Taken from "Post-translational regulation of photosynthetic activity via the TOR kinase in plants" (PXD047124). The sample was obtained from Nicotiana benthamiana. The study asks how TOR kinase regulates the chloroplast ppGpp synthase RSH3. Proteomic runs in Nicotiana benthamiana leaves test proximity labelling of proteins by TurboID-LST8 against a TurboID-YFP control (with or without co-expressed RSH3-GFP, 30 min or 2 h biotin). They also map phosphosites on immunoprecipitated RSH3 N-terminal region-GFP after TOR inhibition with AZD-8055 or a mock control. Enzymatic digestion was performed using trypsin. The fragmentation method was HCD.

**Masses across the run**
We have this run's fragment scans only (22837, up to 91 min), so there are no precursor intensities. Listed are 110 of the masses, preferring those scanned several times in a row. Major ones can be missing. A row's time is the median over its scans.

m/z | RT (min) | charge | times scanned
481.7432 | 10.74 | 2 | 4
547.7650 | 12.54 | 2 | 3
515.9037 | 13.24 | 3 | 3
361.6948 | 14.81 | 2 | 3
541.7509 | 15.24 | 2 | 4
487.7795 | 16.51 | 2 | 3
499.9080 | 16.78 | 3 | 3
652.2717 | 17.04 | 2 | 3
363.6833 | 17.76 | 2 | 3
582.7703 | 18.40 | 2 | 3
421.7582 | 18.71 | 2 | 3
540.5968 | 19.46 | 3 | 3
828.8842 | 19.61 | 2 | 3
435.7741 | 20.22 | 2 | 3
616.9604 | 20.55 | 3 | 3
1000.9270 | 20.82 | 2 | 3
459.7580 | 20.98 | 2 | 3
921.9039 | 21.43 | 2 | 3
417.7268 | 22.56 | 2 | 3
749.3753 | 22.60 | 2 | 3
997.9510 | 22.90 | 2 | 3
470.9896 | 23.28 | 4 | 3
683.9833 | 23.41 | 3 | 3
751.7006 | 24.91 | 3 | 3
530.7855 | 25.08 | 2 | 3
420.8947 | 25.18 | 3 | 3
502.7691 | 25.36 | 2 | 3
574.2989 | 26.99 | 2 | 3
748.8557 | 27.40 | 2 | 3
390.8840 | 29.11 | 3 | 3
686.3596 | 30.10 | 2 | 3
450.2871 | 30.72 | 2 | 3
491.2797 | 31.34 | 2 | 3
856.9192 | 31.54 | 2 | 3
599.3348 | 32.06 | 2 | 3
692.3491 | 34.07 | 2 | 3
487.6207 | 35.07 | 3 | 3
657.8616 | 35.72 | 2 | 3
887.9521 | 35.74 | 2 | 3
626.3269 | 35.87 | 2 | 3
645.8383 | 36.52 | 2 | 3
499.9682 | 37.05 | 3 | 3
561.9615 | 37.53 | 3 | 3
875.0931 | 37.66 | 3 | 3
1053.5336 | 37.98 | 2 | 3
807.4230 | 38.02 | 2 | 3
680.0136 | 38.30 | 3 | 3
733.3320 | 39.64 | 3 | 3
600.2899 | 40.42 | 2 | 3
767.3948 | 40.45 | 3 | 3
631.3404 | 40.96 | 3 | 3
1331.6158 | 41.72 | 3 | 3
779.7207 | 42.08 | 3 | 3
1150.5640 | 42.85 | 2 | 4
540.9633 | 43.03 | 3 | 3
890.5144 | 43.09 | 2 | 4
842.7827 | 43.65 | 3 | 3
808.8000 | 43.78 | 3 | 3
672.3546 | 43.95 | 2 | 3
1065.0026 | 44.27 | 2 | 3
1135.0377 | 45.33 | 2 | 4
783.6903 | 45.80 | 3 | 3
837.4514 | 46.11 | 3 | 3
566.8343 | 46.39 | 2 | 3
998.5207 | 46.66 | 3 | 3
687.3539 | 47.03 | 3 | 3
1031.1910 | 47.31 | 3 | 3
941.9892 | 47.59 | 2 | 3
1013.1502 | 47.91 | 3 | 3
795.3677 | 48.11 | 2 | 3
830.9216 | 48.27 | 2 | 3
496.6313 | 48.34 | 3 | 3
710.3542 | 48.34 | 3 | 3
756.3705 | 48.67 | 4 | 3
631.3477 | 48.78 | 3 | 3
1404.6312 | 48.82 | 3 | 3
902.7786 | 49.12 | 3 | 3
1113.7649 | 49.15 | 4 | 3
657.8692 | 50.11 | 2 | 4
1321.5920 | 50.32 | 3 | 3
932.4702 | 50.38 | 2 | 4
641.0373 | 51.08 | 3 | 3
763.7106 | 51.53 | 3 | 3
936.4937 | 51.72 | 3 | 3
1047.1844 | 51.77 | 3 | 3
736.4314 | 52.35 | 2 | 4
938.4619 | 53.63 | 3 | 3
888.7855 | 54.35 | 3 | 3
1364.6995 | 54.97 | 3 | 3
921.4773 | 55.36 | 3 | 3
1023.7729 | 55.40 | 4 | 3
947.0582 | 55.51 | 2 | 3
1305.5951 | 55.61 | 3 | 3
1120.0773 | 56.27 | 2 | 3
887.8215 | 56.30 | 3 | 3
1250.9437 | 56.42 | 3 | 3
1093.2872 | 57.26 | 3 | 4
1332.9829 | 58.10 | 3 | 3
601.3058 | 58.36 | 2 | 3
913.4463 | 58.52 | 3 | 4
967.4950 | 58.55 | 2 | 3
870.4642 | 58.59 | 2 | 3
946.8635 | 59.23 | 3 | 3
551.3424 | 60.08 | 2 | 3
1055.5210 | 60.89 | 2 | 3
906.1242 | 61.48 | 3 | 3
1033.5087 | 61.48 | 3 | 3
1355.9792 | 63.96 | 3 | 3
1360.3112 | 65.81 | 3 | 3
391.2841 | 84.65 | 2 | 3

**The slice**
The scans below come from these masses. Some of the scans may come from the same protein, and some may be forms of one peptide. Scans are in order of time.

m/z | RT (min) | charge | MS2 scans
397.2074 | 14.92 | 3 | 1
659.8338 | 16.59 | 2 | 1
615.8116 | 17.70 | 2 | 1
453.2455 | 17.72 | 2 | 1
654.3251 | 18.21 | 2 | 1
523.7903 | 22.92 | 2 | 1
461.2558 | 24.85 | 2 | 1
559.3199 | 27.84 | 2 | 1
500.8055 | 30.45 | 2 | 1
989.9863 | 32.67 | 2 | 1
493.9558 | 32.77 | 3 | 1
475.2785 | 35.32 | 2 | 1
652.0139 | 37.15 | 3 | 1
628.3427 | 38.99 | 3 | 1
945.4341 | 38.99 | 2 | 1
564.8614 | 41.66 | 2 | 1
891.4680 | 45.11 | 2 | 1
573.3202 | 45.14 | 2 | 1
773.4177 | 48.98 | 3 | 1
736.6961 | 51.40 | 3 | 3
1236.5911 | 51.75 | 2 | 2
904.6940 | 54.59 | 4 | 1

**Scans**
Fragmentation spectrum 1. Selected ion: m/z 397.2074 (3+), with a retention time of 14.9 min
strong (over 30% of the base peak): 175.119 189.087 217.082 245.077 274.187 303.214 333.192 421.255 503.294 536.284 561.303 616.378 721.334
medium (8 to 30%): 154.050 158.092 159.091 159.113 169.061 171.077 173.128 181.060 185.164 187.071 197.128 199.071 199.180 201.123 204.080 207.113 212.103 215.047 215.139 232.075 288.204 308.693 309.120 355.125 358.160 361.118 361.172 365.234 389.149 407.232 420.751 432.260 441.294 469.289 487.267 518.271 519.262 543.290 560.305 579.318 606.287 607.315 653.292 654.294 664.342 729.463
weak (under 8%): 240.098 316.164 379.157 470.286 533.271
Proposed peptide: SEDELLAEKR
Reliability: 0.99
Protein: Malate dehydrogenase [NADP], chloroplastic (LOC104222455, A0A1U7WCP6, Nicotiana sylvestris)
Ions assigned: y1+ at 175.119; y5+ at 616.378; y4+ at 503.294; a2+ at 189.087; b2+ at 217.082; y2+ at 303.214; y3+ at 432.260; y6+ at 729.463; y8++ at 487.267; int. DEL at 358.160; y6++ at 365.234; y5++ at 308.693; y7-H2O++ at 420.751; b2-H2O+ at 199.071; y1-NH3+ at 158.092

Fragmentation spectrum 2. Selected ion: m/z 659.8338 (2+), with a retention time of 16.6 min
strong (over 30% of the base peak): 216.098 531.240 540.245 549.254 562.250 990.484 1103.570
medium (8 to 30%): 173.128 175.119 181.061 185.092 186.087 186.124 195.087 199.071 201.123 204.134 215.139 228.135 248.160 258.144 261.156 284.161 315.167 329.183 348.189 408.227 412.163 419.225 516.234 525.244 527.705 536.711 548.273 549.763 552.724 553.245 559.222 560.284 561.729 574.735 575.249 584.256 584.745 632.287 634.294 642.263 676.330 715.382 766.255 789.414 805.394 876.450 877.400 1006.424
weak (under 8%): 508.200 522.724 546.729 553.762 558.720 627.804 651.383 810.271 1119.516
Proposed peptide: SQLNSLQEASGGK
Reliability: 0.99
Protein: Acetyltransferase component of pyruvate dehydrogenase complex (LOC104241914, A0A1U7Y7F0, Nicotiana sylvestris)
Ions assigned: b2+ at 216.098; y10+ at 990.484; y11+ at 1103.570; y6-NH3+ at 531.240; y9+ at 876.450; y2+ at 204.134; y6+ at 548.273; y5+ at 419.225; y4+ at 348.189; y7+ at 676.330; y8+ at 789.414; y3+ at 261.156; b2-NH3+ at 199.071; b3+ at 329.183; y2-H2O+ at 186.124; int. LNS at 315.167

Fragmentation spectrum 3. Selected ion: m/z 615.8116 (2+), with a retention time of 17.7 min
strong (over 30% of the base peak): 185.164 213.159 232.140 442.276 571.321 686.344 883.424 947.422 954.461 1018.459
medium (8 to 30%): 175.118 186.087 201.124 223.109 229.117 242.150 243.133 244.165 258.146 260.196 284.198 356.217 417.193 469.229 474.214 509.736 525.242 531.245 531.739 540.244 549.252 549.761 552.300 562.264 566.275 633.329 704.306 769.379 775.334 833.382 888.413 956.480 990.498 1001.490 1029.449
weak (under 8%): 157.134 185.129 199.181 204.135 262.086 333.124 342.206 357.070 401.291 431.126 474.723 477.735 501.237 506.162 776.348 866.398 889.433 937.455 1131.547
Proposed peptide: VLANM[Oxidation]DEPIGR
Reliability: 0.99
Protein: Delta-1-pyrroline-5-carboxylate synthase (LOC107797411, A0A1S4AGF4, Nicotiana tabacum)
Ions assigned: a2+ at 185.164; y9+ at 1018.459; y4+ at 442.276; b2+ at 213.159; y9-CH4SO+ at 954.461; y6+ at 686.344; y8+ at 947.422; y5+ at 571.321; y2+ at 232.140; y8-CH4SO+ at 883.424; y7+ at 833.382; y1+ at 175.118; y8++ at 474.214; y10++ at 566.275; y7++ at 417.193; y7-CH4SO+ at 769.379; b3+ at 284.198; int. AN at 186.087; y9++ at 509.736; int. LA at 185.129; int. NM[Oxidation] at 262.086; int. ANM[Oxidation] at 333.124; int. LA-CO at 157.134; y10+ at 1131.547; y9-CH4SO++ at 477.735

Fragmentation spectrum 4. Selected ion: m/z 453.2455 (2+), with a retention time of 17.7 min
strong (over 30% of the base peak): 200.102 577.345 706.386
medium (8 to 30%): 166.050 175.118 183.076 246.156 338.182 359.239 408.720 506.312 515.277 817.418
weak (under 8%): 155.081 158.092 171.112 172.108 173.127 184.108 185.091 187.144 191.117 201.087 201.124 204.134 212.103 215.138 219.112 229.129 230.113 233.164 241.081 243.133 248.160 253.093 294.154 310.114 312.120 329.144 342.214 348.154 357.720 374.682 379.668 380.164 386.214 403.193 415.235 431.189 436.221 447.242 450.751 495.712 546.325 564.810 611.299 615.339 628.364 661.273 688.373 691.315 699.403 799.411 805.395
Proposed peptide: AQEAFLAR
Reliability: 0.99
Protein: Fructose-bisphosphate aldolase (LOC107784214, A0A1S3Z8U8, Nicotiana tabacum)
Ions assigned: y6+ at 706.386; y5+ at 577.345; b2+ at 200.102; b2-NH3+ at 183.076; y7-NH3+ at 817.418; y1+ at 175.118; y4+ at 506.312; y7-H2O++ at 408.720; y3+ at 359.239; y2+ at 246.156; y6-H2O+ at 688.373; b3+ at 329.144; int. EAF at 348.154; y1-NH3+ at 158.092; y3-NH3+ at 342.214; y2-NH3+ at 229.129; b3-NH3+ at 312.120; a2+ at 172.108; int. AF at 219.112; int. EA at 201.087; int. AF-CO at 191.117

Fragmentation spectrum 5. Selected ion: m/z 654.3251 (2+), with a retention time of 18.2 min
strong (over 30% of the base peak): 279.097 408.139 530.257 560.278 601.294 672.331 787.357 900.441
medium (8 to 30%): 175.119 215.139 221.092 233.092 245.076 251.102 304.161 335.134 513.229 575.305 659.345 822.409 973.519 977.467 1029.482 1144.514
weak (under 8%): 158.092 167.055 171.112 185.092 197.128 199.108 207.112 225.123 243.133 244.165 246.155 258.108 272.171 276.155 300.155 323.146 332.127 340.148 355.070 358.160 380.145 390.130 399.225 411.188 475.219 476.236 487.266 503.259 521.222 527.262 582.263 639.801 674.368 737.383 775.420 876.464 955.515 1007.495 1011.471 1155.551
Proposed peptide: YGNPTTVVAEEK
Reliability: 0.90
Protein: a variant or close relative of Cystathionine gamma-synthase 1, chloroplastic (CGS1, Q9ZPL5, Nicotiana tabacum)
Ions assigned: y9+ at 973.519; b11-NH3+ at 1144.514; b2+ at 221.092; y5+ at 575.305; b3+ at 335.134; y7+ at 775.420; y9++ at 487.266; y8+ at 876.464; y4+ at 476.236; y6+ at 674.368; y2+ at 276.155; y9-H2O+ at 955.515

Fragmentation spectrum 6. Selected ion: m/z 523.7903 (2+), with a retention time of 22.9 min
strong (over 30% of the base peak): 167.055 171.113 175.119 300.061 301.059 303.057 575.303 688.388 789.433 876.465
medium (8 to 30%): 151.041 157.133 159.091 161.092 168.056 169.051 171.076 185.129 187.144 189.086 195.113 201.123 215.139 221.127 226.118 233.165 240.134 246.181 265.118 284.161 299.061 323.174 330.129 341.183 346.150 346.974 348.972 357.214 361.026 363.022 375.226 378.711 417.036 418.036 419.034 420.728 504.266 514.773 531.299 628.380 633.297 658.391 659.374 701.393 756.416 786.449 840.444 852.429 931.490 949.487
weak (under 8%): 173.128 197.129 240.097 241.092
Proposed peptide: GLSTIAEEVK
Reliability: 0.99
Protein: Acetyltransferase component of pyruvate dehydrogenase complex (LOC104241914, A0A1U7Y7F0, Nicotiana sylvestris)
Ions assigned: y8+ at 876.465; y5+ at 575.303; y6+ at 688.388; b2+ at 171.113; y7+ at 789.433; y2+ at 246.181; y4+ at 504.266; int. AEE at 330.129; b4-H2O+ at 341.183; y3+ at 375.226; b3-H2O+ at 240.134; y3-H2O+ at 357.214

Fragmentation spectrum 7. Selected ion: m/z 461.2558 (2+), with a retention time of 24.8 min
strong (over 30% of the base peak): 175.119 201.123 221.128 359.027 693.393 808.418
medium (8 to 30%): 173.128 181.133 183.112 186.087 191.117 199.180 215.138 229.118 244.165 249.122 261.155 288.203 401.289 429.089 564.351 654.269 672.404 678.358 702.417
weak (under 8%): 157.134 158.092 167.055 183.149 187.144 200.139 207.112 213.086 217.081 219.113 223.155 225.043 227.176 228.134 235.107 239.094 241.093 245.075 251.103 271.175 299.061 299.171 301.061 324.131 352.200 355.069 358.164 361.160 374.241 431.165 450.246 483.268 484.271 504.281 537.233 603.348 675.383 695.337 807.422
Proposed peptide: IDEYLLR
Reliability: 0.99
Protein: Protein transport protein Sec24-like At3g07100 (LOC104238491, A0A1U7XNG1, Nicotiana sylvestris)
Ions assigned: y6+ at 808.418; y5+ at 693.393; y1+ at 175.119; a2+ at 201.123; b2+ at 229.118; y4+ at 564.351; y3+ at 401.289; y2+ at 288.203; int. LL-CO at 199.180; y5-H2O+ at 675.383; y1-NH3+ at 158.092; y2-NH3+ at 271.175; int. DE at 245.075; int. DE-CO at 217.081; b3+ at 358.164; int. LL at 227.176

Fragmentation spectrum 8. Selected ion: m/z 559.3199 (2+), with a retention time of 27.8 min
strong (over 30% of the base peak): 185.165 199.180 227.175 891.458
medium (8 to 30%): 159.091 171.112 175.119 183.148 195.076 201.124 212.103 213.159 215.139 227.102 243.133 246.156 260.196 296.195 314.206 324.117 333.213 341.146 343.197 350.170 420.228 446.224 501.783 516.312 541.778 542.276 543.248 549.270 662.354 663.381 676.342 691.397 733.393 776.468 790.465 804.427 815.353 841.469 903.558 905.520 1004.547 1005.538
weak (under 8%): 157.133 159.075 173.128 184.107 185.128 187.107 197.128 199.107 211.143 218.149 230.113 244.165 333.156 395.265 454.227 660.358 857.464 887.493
Proposed peptide: LLSAAIEC[Carbamidomethyl]LK
Reliability: 0.99
Protein: Annexin (LOC107763461, A0A1S3XC82, Nicotiana tabacum)
Ions assigned: y8+ at 891.458; a2+ at 199.180; b2+ at 227.175; y6+ at 733.393; y4+ at 549.270; y3+ at 420.228; y5+ at 662.354; y7+ at 804.427; int. SAA-H2O at 212.103; y9+ at 1004.547; b3+ at 314.206; y2+ at 260.196; b3-H2O+ at 296.195; int. LSAA at 343.197; int. SAA at 230.113

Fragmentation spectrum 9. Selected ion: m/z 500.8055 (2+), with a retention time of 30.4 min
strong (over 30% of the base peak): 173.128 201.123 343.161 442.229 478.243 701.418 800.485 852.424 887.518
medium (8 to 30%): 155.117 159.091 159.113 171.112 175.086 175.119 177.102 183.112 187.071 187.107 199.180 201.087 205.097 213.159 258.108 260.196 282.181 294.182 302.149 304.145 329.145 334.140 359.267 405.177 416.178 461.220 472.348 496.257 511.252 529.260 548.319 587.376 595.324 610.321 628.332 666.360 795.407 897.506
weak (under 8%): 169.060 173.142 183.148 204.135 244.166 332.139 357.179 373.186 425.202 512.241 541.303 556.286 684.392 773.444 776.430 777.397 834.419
Proposed peptide: LSVNDLVIK
Reliability: 0.99
Protein: Acetyltransferase component of pyruvate dehydrogenase complex (LOC104241914, A0A1U7Y7F0, Nicotiana sylvestris)
Ions assigned: y8+ at 887.518; y7+ at 800.485; y6+ at 701.418; a2+ at 173.128; b2+ at 201.123; int. VNDL at 442.229; int. NDL at 343.161; y2+ at 260.196; y3+ at 359.267; int. SV-CO at 159.113; y5+ at 587.376; y4+ at 472.348; b5+ at 529.260; int. VND at 329.145; b5-H2O+ at 511.252; int. LV at 213.159; b3-H2O+ at 282.181; int. SVND at 416.178; b2-H2O+ at 183.112; int. SV at 187.107; y6-NH3+ at 684.392

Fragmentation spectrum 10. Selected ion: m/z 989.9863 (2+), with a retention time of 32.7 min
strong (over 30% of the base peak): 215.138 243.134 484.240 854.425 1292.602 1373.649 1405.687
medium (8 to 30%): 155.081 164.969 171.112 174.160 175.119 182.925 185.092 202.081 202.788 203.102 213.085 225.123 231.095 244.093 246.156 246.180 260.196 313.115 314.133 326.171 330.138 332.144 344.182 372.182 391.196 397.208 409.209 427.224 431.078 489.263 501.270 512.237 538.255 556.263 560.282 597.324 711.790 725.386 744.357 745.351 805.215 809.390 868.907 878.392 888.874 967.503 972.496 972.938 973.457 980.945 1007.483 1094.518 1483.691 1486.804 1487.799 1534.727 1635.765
Proposed peptide: ELTTEID[Dehydrated]NNIEQISSYK
Reliability: 0.85
Protein: Keratin, type I cytoskeletal 10 (KRT10, P13645, Homo sapiens) (or a close relative), a common contaminant
Ions assigned: y11+ at 1292.602; y12+ at 1405.687; y4+ at 484.240; b2+ at 243.134; y7+ at 854.425; a2+ at 215.138; b5-H2O+ at 556.263; y3+ at 397.208; y6+ at 725.386; int. TT-H2O at 185.092; y13+ at 1534.727; b3-H2O+ at 326.171; y5+ at 597.324; y14+ at 1635.765; int. TTE at 332.144; b4-H2O+ at 427.224; int. TTE-H2O at 314.133; y14-H2O++ at 809.390; int. TT at 203.102; b3+ at 344.182; y15++ at 868.907; y8+ at 967.503; int. TE at 231.095; b2-H2O+ at 225.123; int. TE-H2O at 213.085

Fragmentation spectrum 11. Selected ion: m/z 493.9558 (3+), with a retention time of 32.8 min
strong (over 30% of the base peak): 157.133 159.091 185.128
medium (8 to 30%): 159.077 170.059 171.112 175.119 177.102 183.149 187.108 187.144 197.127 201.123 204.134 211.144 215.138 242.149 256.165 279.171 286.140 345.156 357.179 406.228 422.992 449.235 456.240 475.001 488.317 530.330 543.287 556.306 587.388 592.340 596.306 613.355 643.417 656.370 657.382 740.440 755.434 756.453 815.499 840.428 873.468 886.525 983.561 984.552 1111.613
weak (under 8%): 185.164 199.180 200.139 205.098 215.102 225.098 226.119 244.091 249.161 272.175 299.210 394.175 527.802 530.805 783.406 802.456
Proposed peptide: ALALGADLVLHSATK
Reliability: 0.99
Protein: Cystathionine gamma-synthase 1, chloroplastic (CGS1, Q9ZPL5, Nicotiana tabacum)
Ions assigned: a2+ at 157.133; b2+ at 185.128; y6+ at 656.370; y11++ at 556.306; y11+ at 1111.613; y7+ at 755.434; y5+ at 543.287; b3+ at 256.165; int. ALG at 242.149; y9+ at 983.561; y4+ at 406.228; int. LGAD at 357.179; y10++ at 527.802; int. GAD at 244.091

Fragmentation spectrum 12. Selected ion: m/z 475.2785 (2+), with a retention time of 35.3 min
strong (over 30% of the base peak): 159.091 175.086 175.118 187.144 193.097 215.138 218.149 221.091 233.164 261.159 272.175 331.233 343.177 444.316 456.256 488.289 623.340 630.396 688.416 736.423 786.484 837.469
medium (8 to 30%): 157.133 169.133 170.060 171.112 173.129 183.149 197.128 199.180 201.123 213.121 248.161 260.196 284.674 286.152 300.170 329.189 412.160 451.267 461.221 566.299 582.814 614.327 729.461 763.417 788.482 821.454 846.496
Proposed peptide: YGVWLLAK
Reliability: 0.99
Protein: Uncharacterized protein LOC104248022 isoform X1 (LOC104248022, A0A1U7YH94, Nicotiana sylvestris)
Ions assigned: y7+ at 786.484; y5+ at 630.396; imm. W at 159.091; y3+ at 331.233; b2+ at 221.091; y2+ at 218.149; y4+ at 444.316; int. GVWL at 456.256; int. GVW at 343.177; a2+ at 193.097; y6+ at 729.461; y2-NH3+ at 201.123

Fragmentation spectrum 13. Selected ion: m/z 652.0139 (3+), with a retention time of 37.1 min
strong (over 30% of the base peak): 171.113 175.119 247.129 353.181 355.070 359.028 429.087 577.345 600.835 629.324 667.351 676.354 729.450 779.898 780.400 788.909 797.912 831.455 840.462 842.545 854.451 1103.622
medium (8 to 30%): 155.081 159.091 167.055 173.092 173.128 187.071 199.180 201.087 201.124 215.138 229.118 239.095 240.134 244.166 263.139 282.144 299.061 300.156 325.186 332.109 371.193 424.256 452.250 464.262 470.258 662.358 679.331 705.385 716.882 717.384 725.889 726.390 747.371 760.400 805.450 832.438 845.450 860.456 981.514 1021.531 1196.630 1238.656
Proposed peptide: EGIAVEKPIYNHVSGLLD
Reliability: 0.99
Protein: Phosphoribulokinase (LOC104236540, A0A1U7XQM8, Nicotiana sylvestris)
Ions assigned: b15-H2O++ at 788.909; b15++ at 797.912; b12++ at 676.354; y2+ at 247.129; b4-H2O+ at 353.181; b12-H2O++ at 667.351; b13++ iso1 at 726.390; b2+ at 187.071; b3+ at 300.156; b13++ at 725.889; b5-H2O+ at 452.250; b5+ at 470.258; b16-H2O++ at 845.450; b3-H2O+ at 282.144; b13-NH3++ at 717.384; b13-H2O++ at 716.882; y2-H2O+ at 229.118; b11-H2O+ at 1196.630; b14-H2O++ at 760.400; b4+ at 371.193

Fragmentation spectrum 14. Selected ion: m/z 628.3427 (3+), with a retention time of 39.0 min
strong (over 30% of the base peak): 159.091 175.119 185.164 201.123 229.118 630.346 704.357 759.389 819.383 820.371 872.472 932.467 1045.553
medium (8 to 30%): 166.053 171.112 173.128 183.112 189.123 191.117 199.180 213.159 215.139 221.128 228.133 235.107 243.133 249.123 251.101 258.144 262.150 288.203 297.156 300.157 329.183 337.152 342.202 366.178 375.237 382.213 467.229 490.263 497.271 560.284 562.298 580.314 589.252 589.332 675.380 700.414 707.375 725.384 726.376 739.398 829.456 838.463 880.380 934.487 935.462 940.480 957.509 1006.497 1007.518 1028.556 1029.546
Proposed peptide: LVEPAAGSIIIDDVDISR
Reliability: 0.99
Protein: ABC-type xenobiotic transporter (LOC104210647, A0A1U7V817, Nicotiana sylvestris)
Ions assigned: y7+ at 819.383; y8+ at 932.467; y1+ at 175.119; a2+ at 185.164; y6+ at 704.357; y9+ at 1045.553; b2+ at 213.159; y4+ at 490.263; b9+ at 838.463; y5+ at 589.332; b8+ at 725.384; y3+ at 375.237; b8-H2O+ at 707.375; int. PAAG at 297.156; b3+ at 342.202; int. GSI at 258.144; y2+ at 262.150; int. PAAGSI at 497.271; int. AGSI at 329.183

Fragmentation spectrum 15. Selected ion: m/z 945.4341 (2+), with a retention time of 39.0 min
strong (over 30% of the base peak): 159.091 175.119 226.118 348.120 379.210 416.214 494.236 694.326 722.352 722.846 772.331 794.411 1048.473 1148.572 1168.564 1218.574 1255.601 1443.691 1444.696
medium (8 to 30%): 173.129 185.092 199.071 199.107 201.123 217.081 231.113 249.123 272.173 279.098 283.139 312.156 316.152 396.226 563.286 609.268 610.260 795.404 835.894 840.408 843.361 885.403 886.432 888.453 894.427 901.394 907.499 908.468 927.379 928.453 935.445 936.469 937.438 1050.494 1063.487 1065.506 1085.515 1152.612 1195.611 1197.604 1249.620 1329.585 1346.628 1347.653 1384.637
Proposed peptide: ESLDPQGLYLYDDGFR at M+2
Reliability: 0.85
Other candidates: ESLDPQ[Deamidated]GLYLYDDGFR at M+1 - 0.05
The extra dalton could be deamidation or an isotope peak.
Protein: Protein transport protein Sec24-like At3g07100 (LOC104238491, A0A1U7XNG1, Nicotiana sylvestris)
Ions assigned (top candidate): y8+ at 1048.473; y12+ iso1 at 1444.696; y12+ at 1443.691; y10+ at 1218.574; y12++ at 722.352; y6+ at 772.331; y3+ at 379.210; y1+ at 175.119; y4+ at 494.236; int. PQG at 283.139; b3-H2O+ at 312.156; b2-H2O+ at 199.071; int. PQGL at 396.226; y7+ at 885.403; b2+ at 217.081; b8+ at 840.408; y11+ at 1346.628; int. SLD at 316.152; precursor-H2O++ at 935.445; y5+ at 609.268; y11-NH3+ at 1329.585

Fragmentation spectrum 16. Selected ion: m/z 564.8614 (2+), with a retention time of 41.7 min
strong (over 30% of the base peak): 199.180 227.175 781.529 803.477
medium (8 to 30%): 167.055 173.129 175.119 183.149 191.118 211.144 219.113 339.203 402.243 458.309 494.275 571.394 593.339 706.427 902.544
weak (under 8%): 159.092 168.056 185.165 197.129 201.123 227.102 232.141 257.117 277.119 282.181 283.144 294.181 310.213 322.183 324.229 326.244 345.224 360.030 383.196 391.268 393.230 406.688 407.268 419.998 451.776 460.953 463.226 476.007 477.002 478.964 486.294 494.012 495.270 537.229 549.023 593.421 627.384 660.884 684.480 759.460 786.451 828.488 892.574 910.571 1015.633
Proposed peptide: LLVPLVTAFR
Reliability: 0.99
Protein: Annexin (LOC107763461, A0A1S3XC82, Nicotiana tabacum)
Ions assigned: y7+ at 803.477; b2+ at 227.175; a2+ at 199.180; y7++ at 402.243; y5+ at 593.339; int. PL-CO at 183.149; int. PL at 211.144; y8+ at 902.544; y6+ at 706.427; y1+ at 175.119; y4+ at 494.275; int. VT-CO at 173.129; int. LVP at 310.213; y3+ at 393.230; int. VT at 201.123; b3+ at 326.244; y8++ at 451.776; int. VP at 197.129; y7-NH3+ at 786.451; y2+ at 322.183; y9+ at 1015.633
Probable co-eluting peptide: AFEPILLLGR, 2+, precursor 564.84. Ions: b2+ at 219.113; y2+ at 232.141; y3+ at 345.224; y4+ at 458.309; y5+ at 571.394; y6+ at 684.480; y7+ at 781.529; y8+ at 910.571

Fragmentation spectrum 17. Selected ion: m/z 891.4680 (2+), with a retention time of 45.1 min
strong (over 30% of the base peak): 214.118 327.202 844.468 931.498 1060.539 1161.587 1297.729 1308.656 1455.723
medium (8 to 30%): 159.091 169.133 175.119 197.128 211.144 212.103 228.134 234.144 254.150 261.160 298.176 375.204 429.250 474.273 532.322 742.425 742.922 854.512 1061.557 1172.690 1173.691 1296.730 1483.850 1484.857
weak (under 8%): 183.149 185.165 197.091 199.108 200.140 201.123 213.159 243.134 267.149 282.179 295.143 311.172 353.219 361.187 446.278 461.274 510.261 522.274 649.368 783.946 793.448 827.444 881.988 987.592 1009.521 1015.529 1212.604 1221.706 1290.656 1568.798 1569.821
Proposed peptide: VNLFFTESPTNPFLR
Reliability: 0.99
Protein: Cystathionine gamma-synthase 1, chloroplastic (CGS1, Q9ZPL5, Nicotiana tabacum)
Ions assigned: b2+ at 214.118; y10+ at 1161.587; y11+ at 1308.656; y8+ at 931.498; b3+ at 327.202; y7+ at 844.468; y9+ at 1060.539; y12+ at 1455.723; y4+ at 532.322; y1+ at 175.119; int. NL at 228.134; int. NLF at 375.204; int. LF at 261.160; b4+ at 474.273; int. NP at 212.103; y13+ at 1568.798; int. NL-CO at 200.140; int. PT at 199.108; a4+ at 446.278; int. FF at 295.143; y11-H2O+ at 1290.656; int. FF-CO at 267.149; y7-NH3+ at 827.444; b2-NH3+ at 197.091; int. NLFF at 522.274

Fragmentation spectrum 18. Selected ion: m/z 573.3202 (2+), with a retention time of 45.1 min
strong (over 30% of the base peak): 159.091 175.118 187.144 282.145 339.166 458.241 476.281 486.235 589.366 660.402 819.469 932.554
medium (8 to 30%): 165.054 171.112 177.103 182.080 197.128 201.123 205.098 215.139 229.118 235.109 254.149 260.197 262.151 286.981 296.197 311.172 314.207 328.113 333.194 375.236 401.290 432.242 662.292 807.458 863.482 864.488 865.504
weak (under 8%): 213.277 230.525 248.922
Proposed peptide: [Gln->pyro-Glu]-QGLGFALTLSR
Reliability: 0.99
Protein: monodehydroascorbate reductase (NADH) (LOC104218023, A0A1U7VK36, Nicotiana sylvestris)
Ions assigned: y6+ at 660.402; b4+ at 339.166; y5+ at 589.366; y4+ at 476.281; y1+ at 175.118; b5+ at 486.235; a5+ at 458.241; b3+ at 282.145; int. LT-CO at 187.144; int. LT at 215.139; int. LS at 201.123; y2+ at 262.151; int. GF-CO at 177.103; y8+ at 864.488; int. LT-H2O at 197.128; y3+ at 375.236; a4+ at 311.172; int. GF at 205.098; a3+ at 254.149; int. GL at 171.112

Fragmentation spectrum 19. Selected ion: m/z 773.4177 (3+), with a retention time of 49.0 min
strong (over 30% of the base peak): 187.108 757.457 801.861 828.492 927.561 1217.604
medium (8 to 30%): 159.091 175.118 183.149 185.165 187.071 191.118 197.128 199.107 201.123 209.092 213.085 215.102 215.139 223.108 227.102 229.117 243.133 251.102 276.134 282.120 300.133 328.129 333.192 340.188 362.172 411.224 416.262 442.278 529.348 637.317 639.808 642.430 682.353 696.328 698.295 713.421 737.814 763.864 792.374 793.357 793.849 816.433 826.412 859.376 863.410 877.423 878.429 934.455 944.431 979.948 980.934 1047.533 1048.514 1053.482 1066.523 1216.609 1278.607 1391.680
Proposed peptide: YSLNEKPFSPDLVADLIQLR
Reliability: 0.99
Protein: Uncharacterized protein LOC104234638 isoform X1 (LOC104234638, A0A1U7XHW9, Nicotiana sylvestris)
Ions assigned: y7+ at 828.492; y6+ at 757.457; y8+ at 927.561; y5+ at 642.430; y4+ at 529.348; y1+ at 175.118; b11+ at 1278.607; b12+ at 1391.680; y3+ at 416.262; a2+ at 223.108; b11++ at 639.808; b2+ at 251.102; b9+ at 1066.523; b9-H2O+ at 1048.514

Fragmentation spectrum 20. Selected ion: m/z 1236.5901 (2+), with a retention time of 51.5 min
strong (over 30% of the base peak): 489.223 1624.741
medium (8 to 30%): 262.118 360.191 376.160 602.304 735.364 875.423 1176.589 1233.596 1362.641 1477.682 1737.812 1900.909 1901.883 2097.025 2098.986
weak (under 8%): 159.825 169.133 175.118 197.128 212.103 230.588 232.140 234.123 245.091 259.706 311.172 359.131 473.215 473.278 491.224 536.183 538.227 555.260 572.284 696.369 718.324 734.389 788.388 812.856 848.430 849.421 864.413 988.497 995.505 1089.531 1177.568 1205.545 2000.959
Proposed peptide: NFNPVYLFDEGSTISWIPC[Carbamidomethyl]GR
Reliability: 0.99
Protein: Phosphoribulokinase (LOC104236540, A0A1U7XQM8, Nicotiana sylvestris)
Ions assigned: y4+ at 489.223; y14+ at 1624.741; y16+ at 1900.909; b2+ at 262.118; y15+ at 1737.812; y13+ at 1477.682; y7+ at 875.423; y11+ at 1233.596; y5+ at 602.304; y18+ at 2097.025; y12+ at 1362.641; int. PVY at 360.191; b3+ at 376.160; y10+ at 1176.589; y6+ at 788.388; int. NPV at 311.172; b6-NH3+ at 718.324; int. PV at 197.128; b2-NH3+ at 245.091; b7+ at 848.430; b5+ at 572.284; y9+ at 1089.531; y1+ at 175.118; int. PV-CO at 169.133; int. PVYL at 473.278; a2+ at 234.123; y2+ at 232.140; y8+ at 988.497; b8+ at 995.505; b4+ at 473.215; b5-NH3+ at 555.260; b3-NH3+ at 359.131; int. NP at 212.103

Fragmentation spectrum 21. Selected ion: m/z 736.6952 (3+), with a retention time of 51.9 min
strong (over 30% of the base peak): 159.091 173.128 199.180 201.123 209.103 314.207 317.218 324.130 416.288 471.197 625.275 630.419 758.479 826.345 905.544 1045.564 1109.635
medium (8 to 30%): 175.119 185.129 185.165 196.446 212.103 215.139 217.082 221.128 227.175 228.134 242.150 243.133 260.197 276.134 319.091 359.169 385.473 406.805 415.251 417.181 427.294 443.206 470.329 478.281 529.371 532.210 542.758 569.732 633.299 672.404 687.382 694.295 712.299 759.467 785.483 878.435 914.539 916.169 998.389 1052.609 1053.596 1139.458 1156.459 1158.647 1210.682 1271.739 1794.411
Proposed peptide: no confident match

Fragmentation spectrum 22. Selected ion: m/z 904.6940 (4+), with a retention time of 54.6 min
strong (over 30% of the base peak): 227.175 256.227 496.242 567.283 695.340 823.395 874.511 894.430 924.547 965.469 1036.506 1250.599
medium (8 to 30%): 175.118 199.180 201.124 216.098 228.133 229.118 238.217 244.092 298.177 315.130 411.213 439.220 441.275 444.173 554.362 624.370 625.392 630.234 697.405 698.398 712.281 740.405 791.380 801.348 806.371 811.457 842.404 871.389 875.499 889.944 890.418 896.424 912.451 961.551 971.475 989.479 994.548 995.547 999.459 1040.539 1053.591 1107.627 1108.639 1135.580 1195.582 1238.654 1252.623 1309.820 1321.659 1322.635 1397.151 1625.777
Proposed peptide: ILLDVADALEANEEEILAENEADVAAAQQAGYEK
Reliability: 0.99
Protein: Delta-1-pyrroline-5-carboxylate synthase (LOC107797411, A0A1S4AGF4, Nicotiana tabacum)
Ions assigned: y9+ at 965.469; y10+ at 1036.506; y8+ at 894.430; y7+ at 823.395; b2+ at 227.175; y5+ at 567.283; y12+ at 1250.599; y4+ at 496.242; y6+ at 695.340; b9+ at 924.547; y11+ at 1135.580; b8+ at 811.457; int. NE at 244.092; a2+ at 199.180; int. EANE at 444.173; int. LD-CO at 201.124; b10+ at 1053.591; b15+ at 1625.777; b12+ at 1238.654; y13+ at 1321.659; y3+ at 439.220; b5+ at 554.362; int. NE-CO at 216.098; int. EAN at 315.130; int. LD at 229.118; y7-NH3+ at 806.371; b7+ at 740.405; b6+ at 625.392

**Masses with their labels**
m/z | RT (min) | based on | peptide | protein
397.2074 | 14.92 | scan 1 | SEDELLAEKR | Malate dehydrogenase [NADP], chloroplastic (A0A1U7WCP6)
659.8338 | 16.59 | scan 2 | SQLNSLQEASGGK | Acetyltransferase component of pyruvate dehydrogenase complex (A0A1U7Y7F0)
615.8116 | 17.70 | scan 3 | VLANM[Oxidation]DEPIGR | Delta-1-pyrroline-5-carboxylate synthase (A0A1S4AGF4)
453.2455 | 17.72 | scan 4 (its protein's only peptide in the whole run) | AQEAFLAR | Fructose-bisphosphate aldolase (A0A1S3Z8U8) (rests on one peptide)
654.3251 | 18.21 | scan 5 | YGNPTTVVAEEK | a variant or close relative of CGS1
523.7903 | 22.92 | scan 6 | GLSTIAEEVK | Acetyltransferase component of pyruvate dehydrogenase complex (A0A1U7Y7F0)
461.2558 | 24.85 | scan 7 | IDEYLLR | Protein transport protein Sec24-like At3g07100 (A0A1U7XNG1)
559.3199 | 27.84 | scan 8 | LLSAAIEC[Carbamidomethyl]LK | Annexin (A0A1S3XC82)
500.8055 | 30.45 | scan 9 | LSVNDLVIK | Acetyltransferase component of pyruvate dehydrogenase complex (A0A1U7Y7F0)
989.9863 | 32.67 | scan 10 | ELTTEID[Dehydrated]NNIEQISSYK | KRT10 of Homo sapiens (or a close relative), a contaminant
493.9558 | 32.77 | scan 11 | ALALGADLVLHSATK | CGS1
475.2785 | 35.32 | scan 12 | YGVWLLAK | Uncharacterized protein LOC104248022 isoform X1 (A0A1U7YH94)
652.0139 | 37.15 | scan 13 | EGIAVEKPIYNHVSGLLD | Phosphoribulokinase (A0A1U7XQM8)
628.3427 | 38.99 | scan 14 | LVEPAAGSIIIDDVDISR | ABC-type xenobiotic transporter (A0A1U7V817)
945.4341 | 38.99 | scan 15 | ESLDPQGLYLYDDGFR at M+2 | Protein transport protein Sec24-like At3g07100 (A0A1U7XNG1)
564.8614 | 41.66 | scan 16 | LLVPLVTAFR | Annexin (A0A1S3XC82)
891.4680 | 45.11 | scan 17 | VNLFFTESPTNPFLR | CGS1
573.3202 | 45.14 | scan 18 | [Gln->pyro-Glu]-QGLGFALTLSR | monodehydroascorbate reductase (NADH) (A0A1U7VK36)
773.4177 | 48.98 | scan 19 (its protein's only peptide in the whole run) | YSLNEKPFSPDLVADLIQLR | Uncharacterized protein LOC104234638 isoform X1 (A0A1U7XHW9) (rests on one peptide)
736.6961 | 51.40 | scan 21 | no label | -
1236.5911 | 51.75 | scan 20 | NFNPVYLFDEGSTISWIPC[Carbamidomethyl]GR | Phosphoribulokinase (A0A1U7XQM8)
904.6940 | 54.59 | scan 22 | ILLDVADALEANEEEILAENEADVAAAQQAGYEK | Delta-1-pyrroline-5-carboxylate synthase (A0A1S4AGF4)

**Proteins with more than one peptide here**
- Scans 2, 6 and 9: 3 peptides of Acetyltransferase component of pyruvate dehydrogenase complex (LOC104241914, A0A1U7Y7F0, Nicotiana sylvestris). These scans cover residues 370-382, 384-392 and 443-452 of its 558 residues.
- Scans 3 and 22: 2 peptides of Delta-1-pyrroline-5-carboxylate synthase (LOC107797411, A0A1S4AGF4, Nicotiana tabacum). These scans cover residues 324-357 and 379-389 of its 721 residues.
- Scans 5, 11 and 17: 3 peptides of Cystathionine gamma-synthase 1, chloroplastic (CGS1, Q9ZPL5, Nicotiana tabacum) or of its close relatives.
- Scans 7 and 15: 2 peptides of Protein transport protein Sec24-like At3g07100 (LOC104238491, A0A1U7XNG1, Nicotiana sylvestris). These scans cover residues 898-904 and 924-939 of its 1044 residues.
- Scans 8 and 16: 2 peptides of Annexin (LOC107763461, A0A1S3XC82, Nicotiana tabacum). These scans cover residues 148-157 and 231-240 of its 316 residues.
- Scans 13 and 20: 2 peptides of Phosphoribulokinase (LOC104236540, A0A1U7XQM8, Nicotiana sylvestris). These scans cover residues 150-167 and 282-302 of its 407 residues.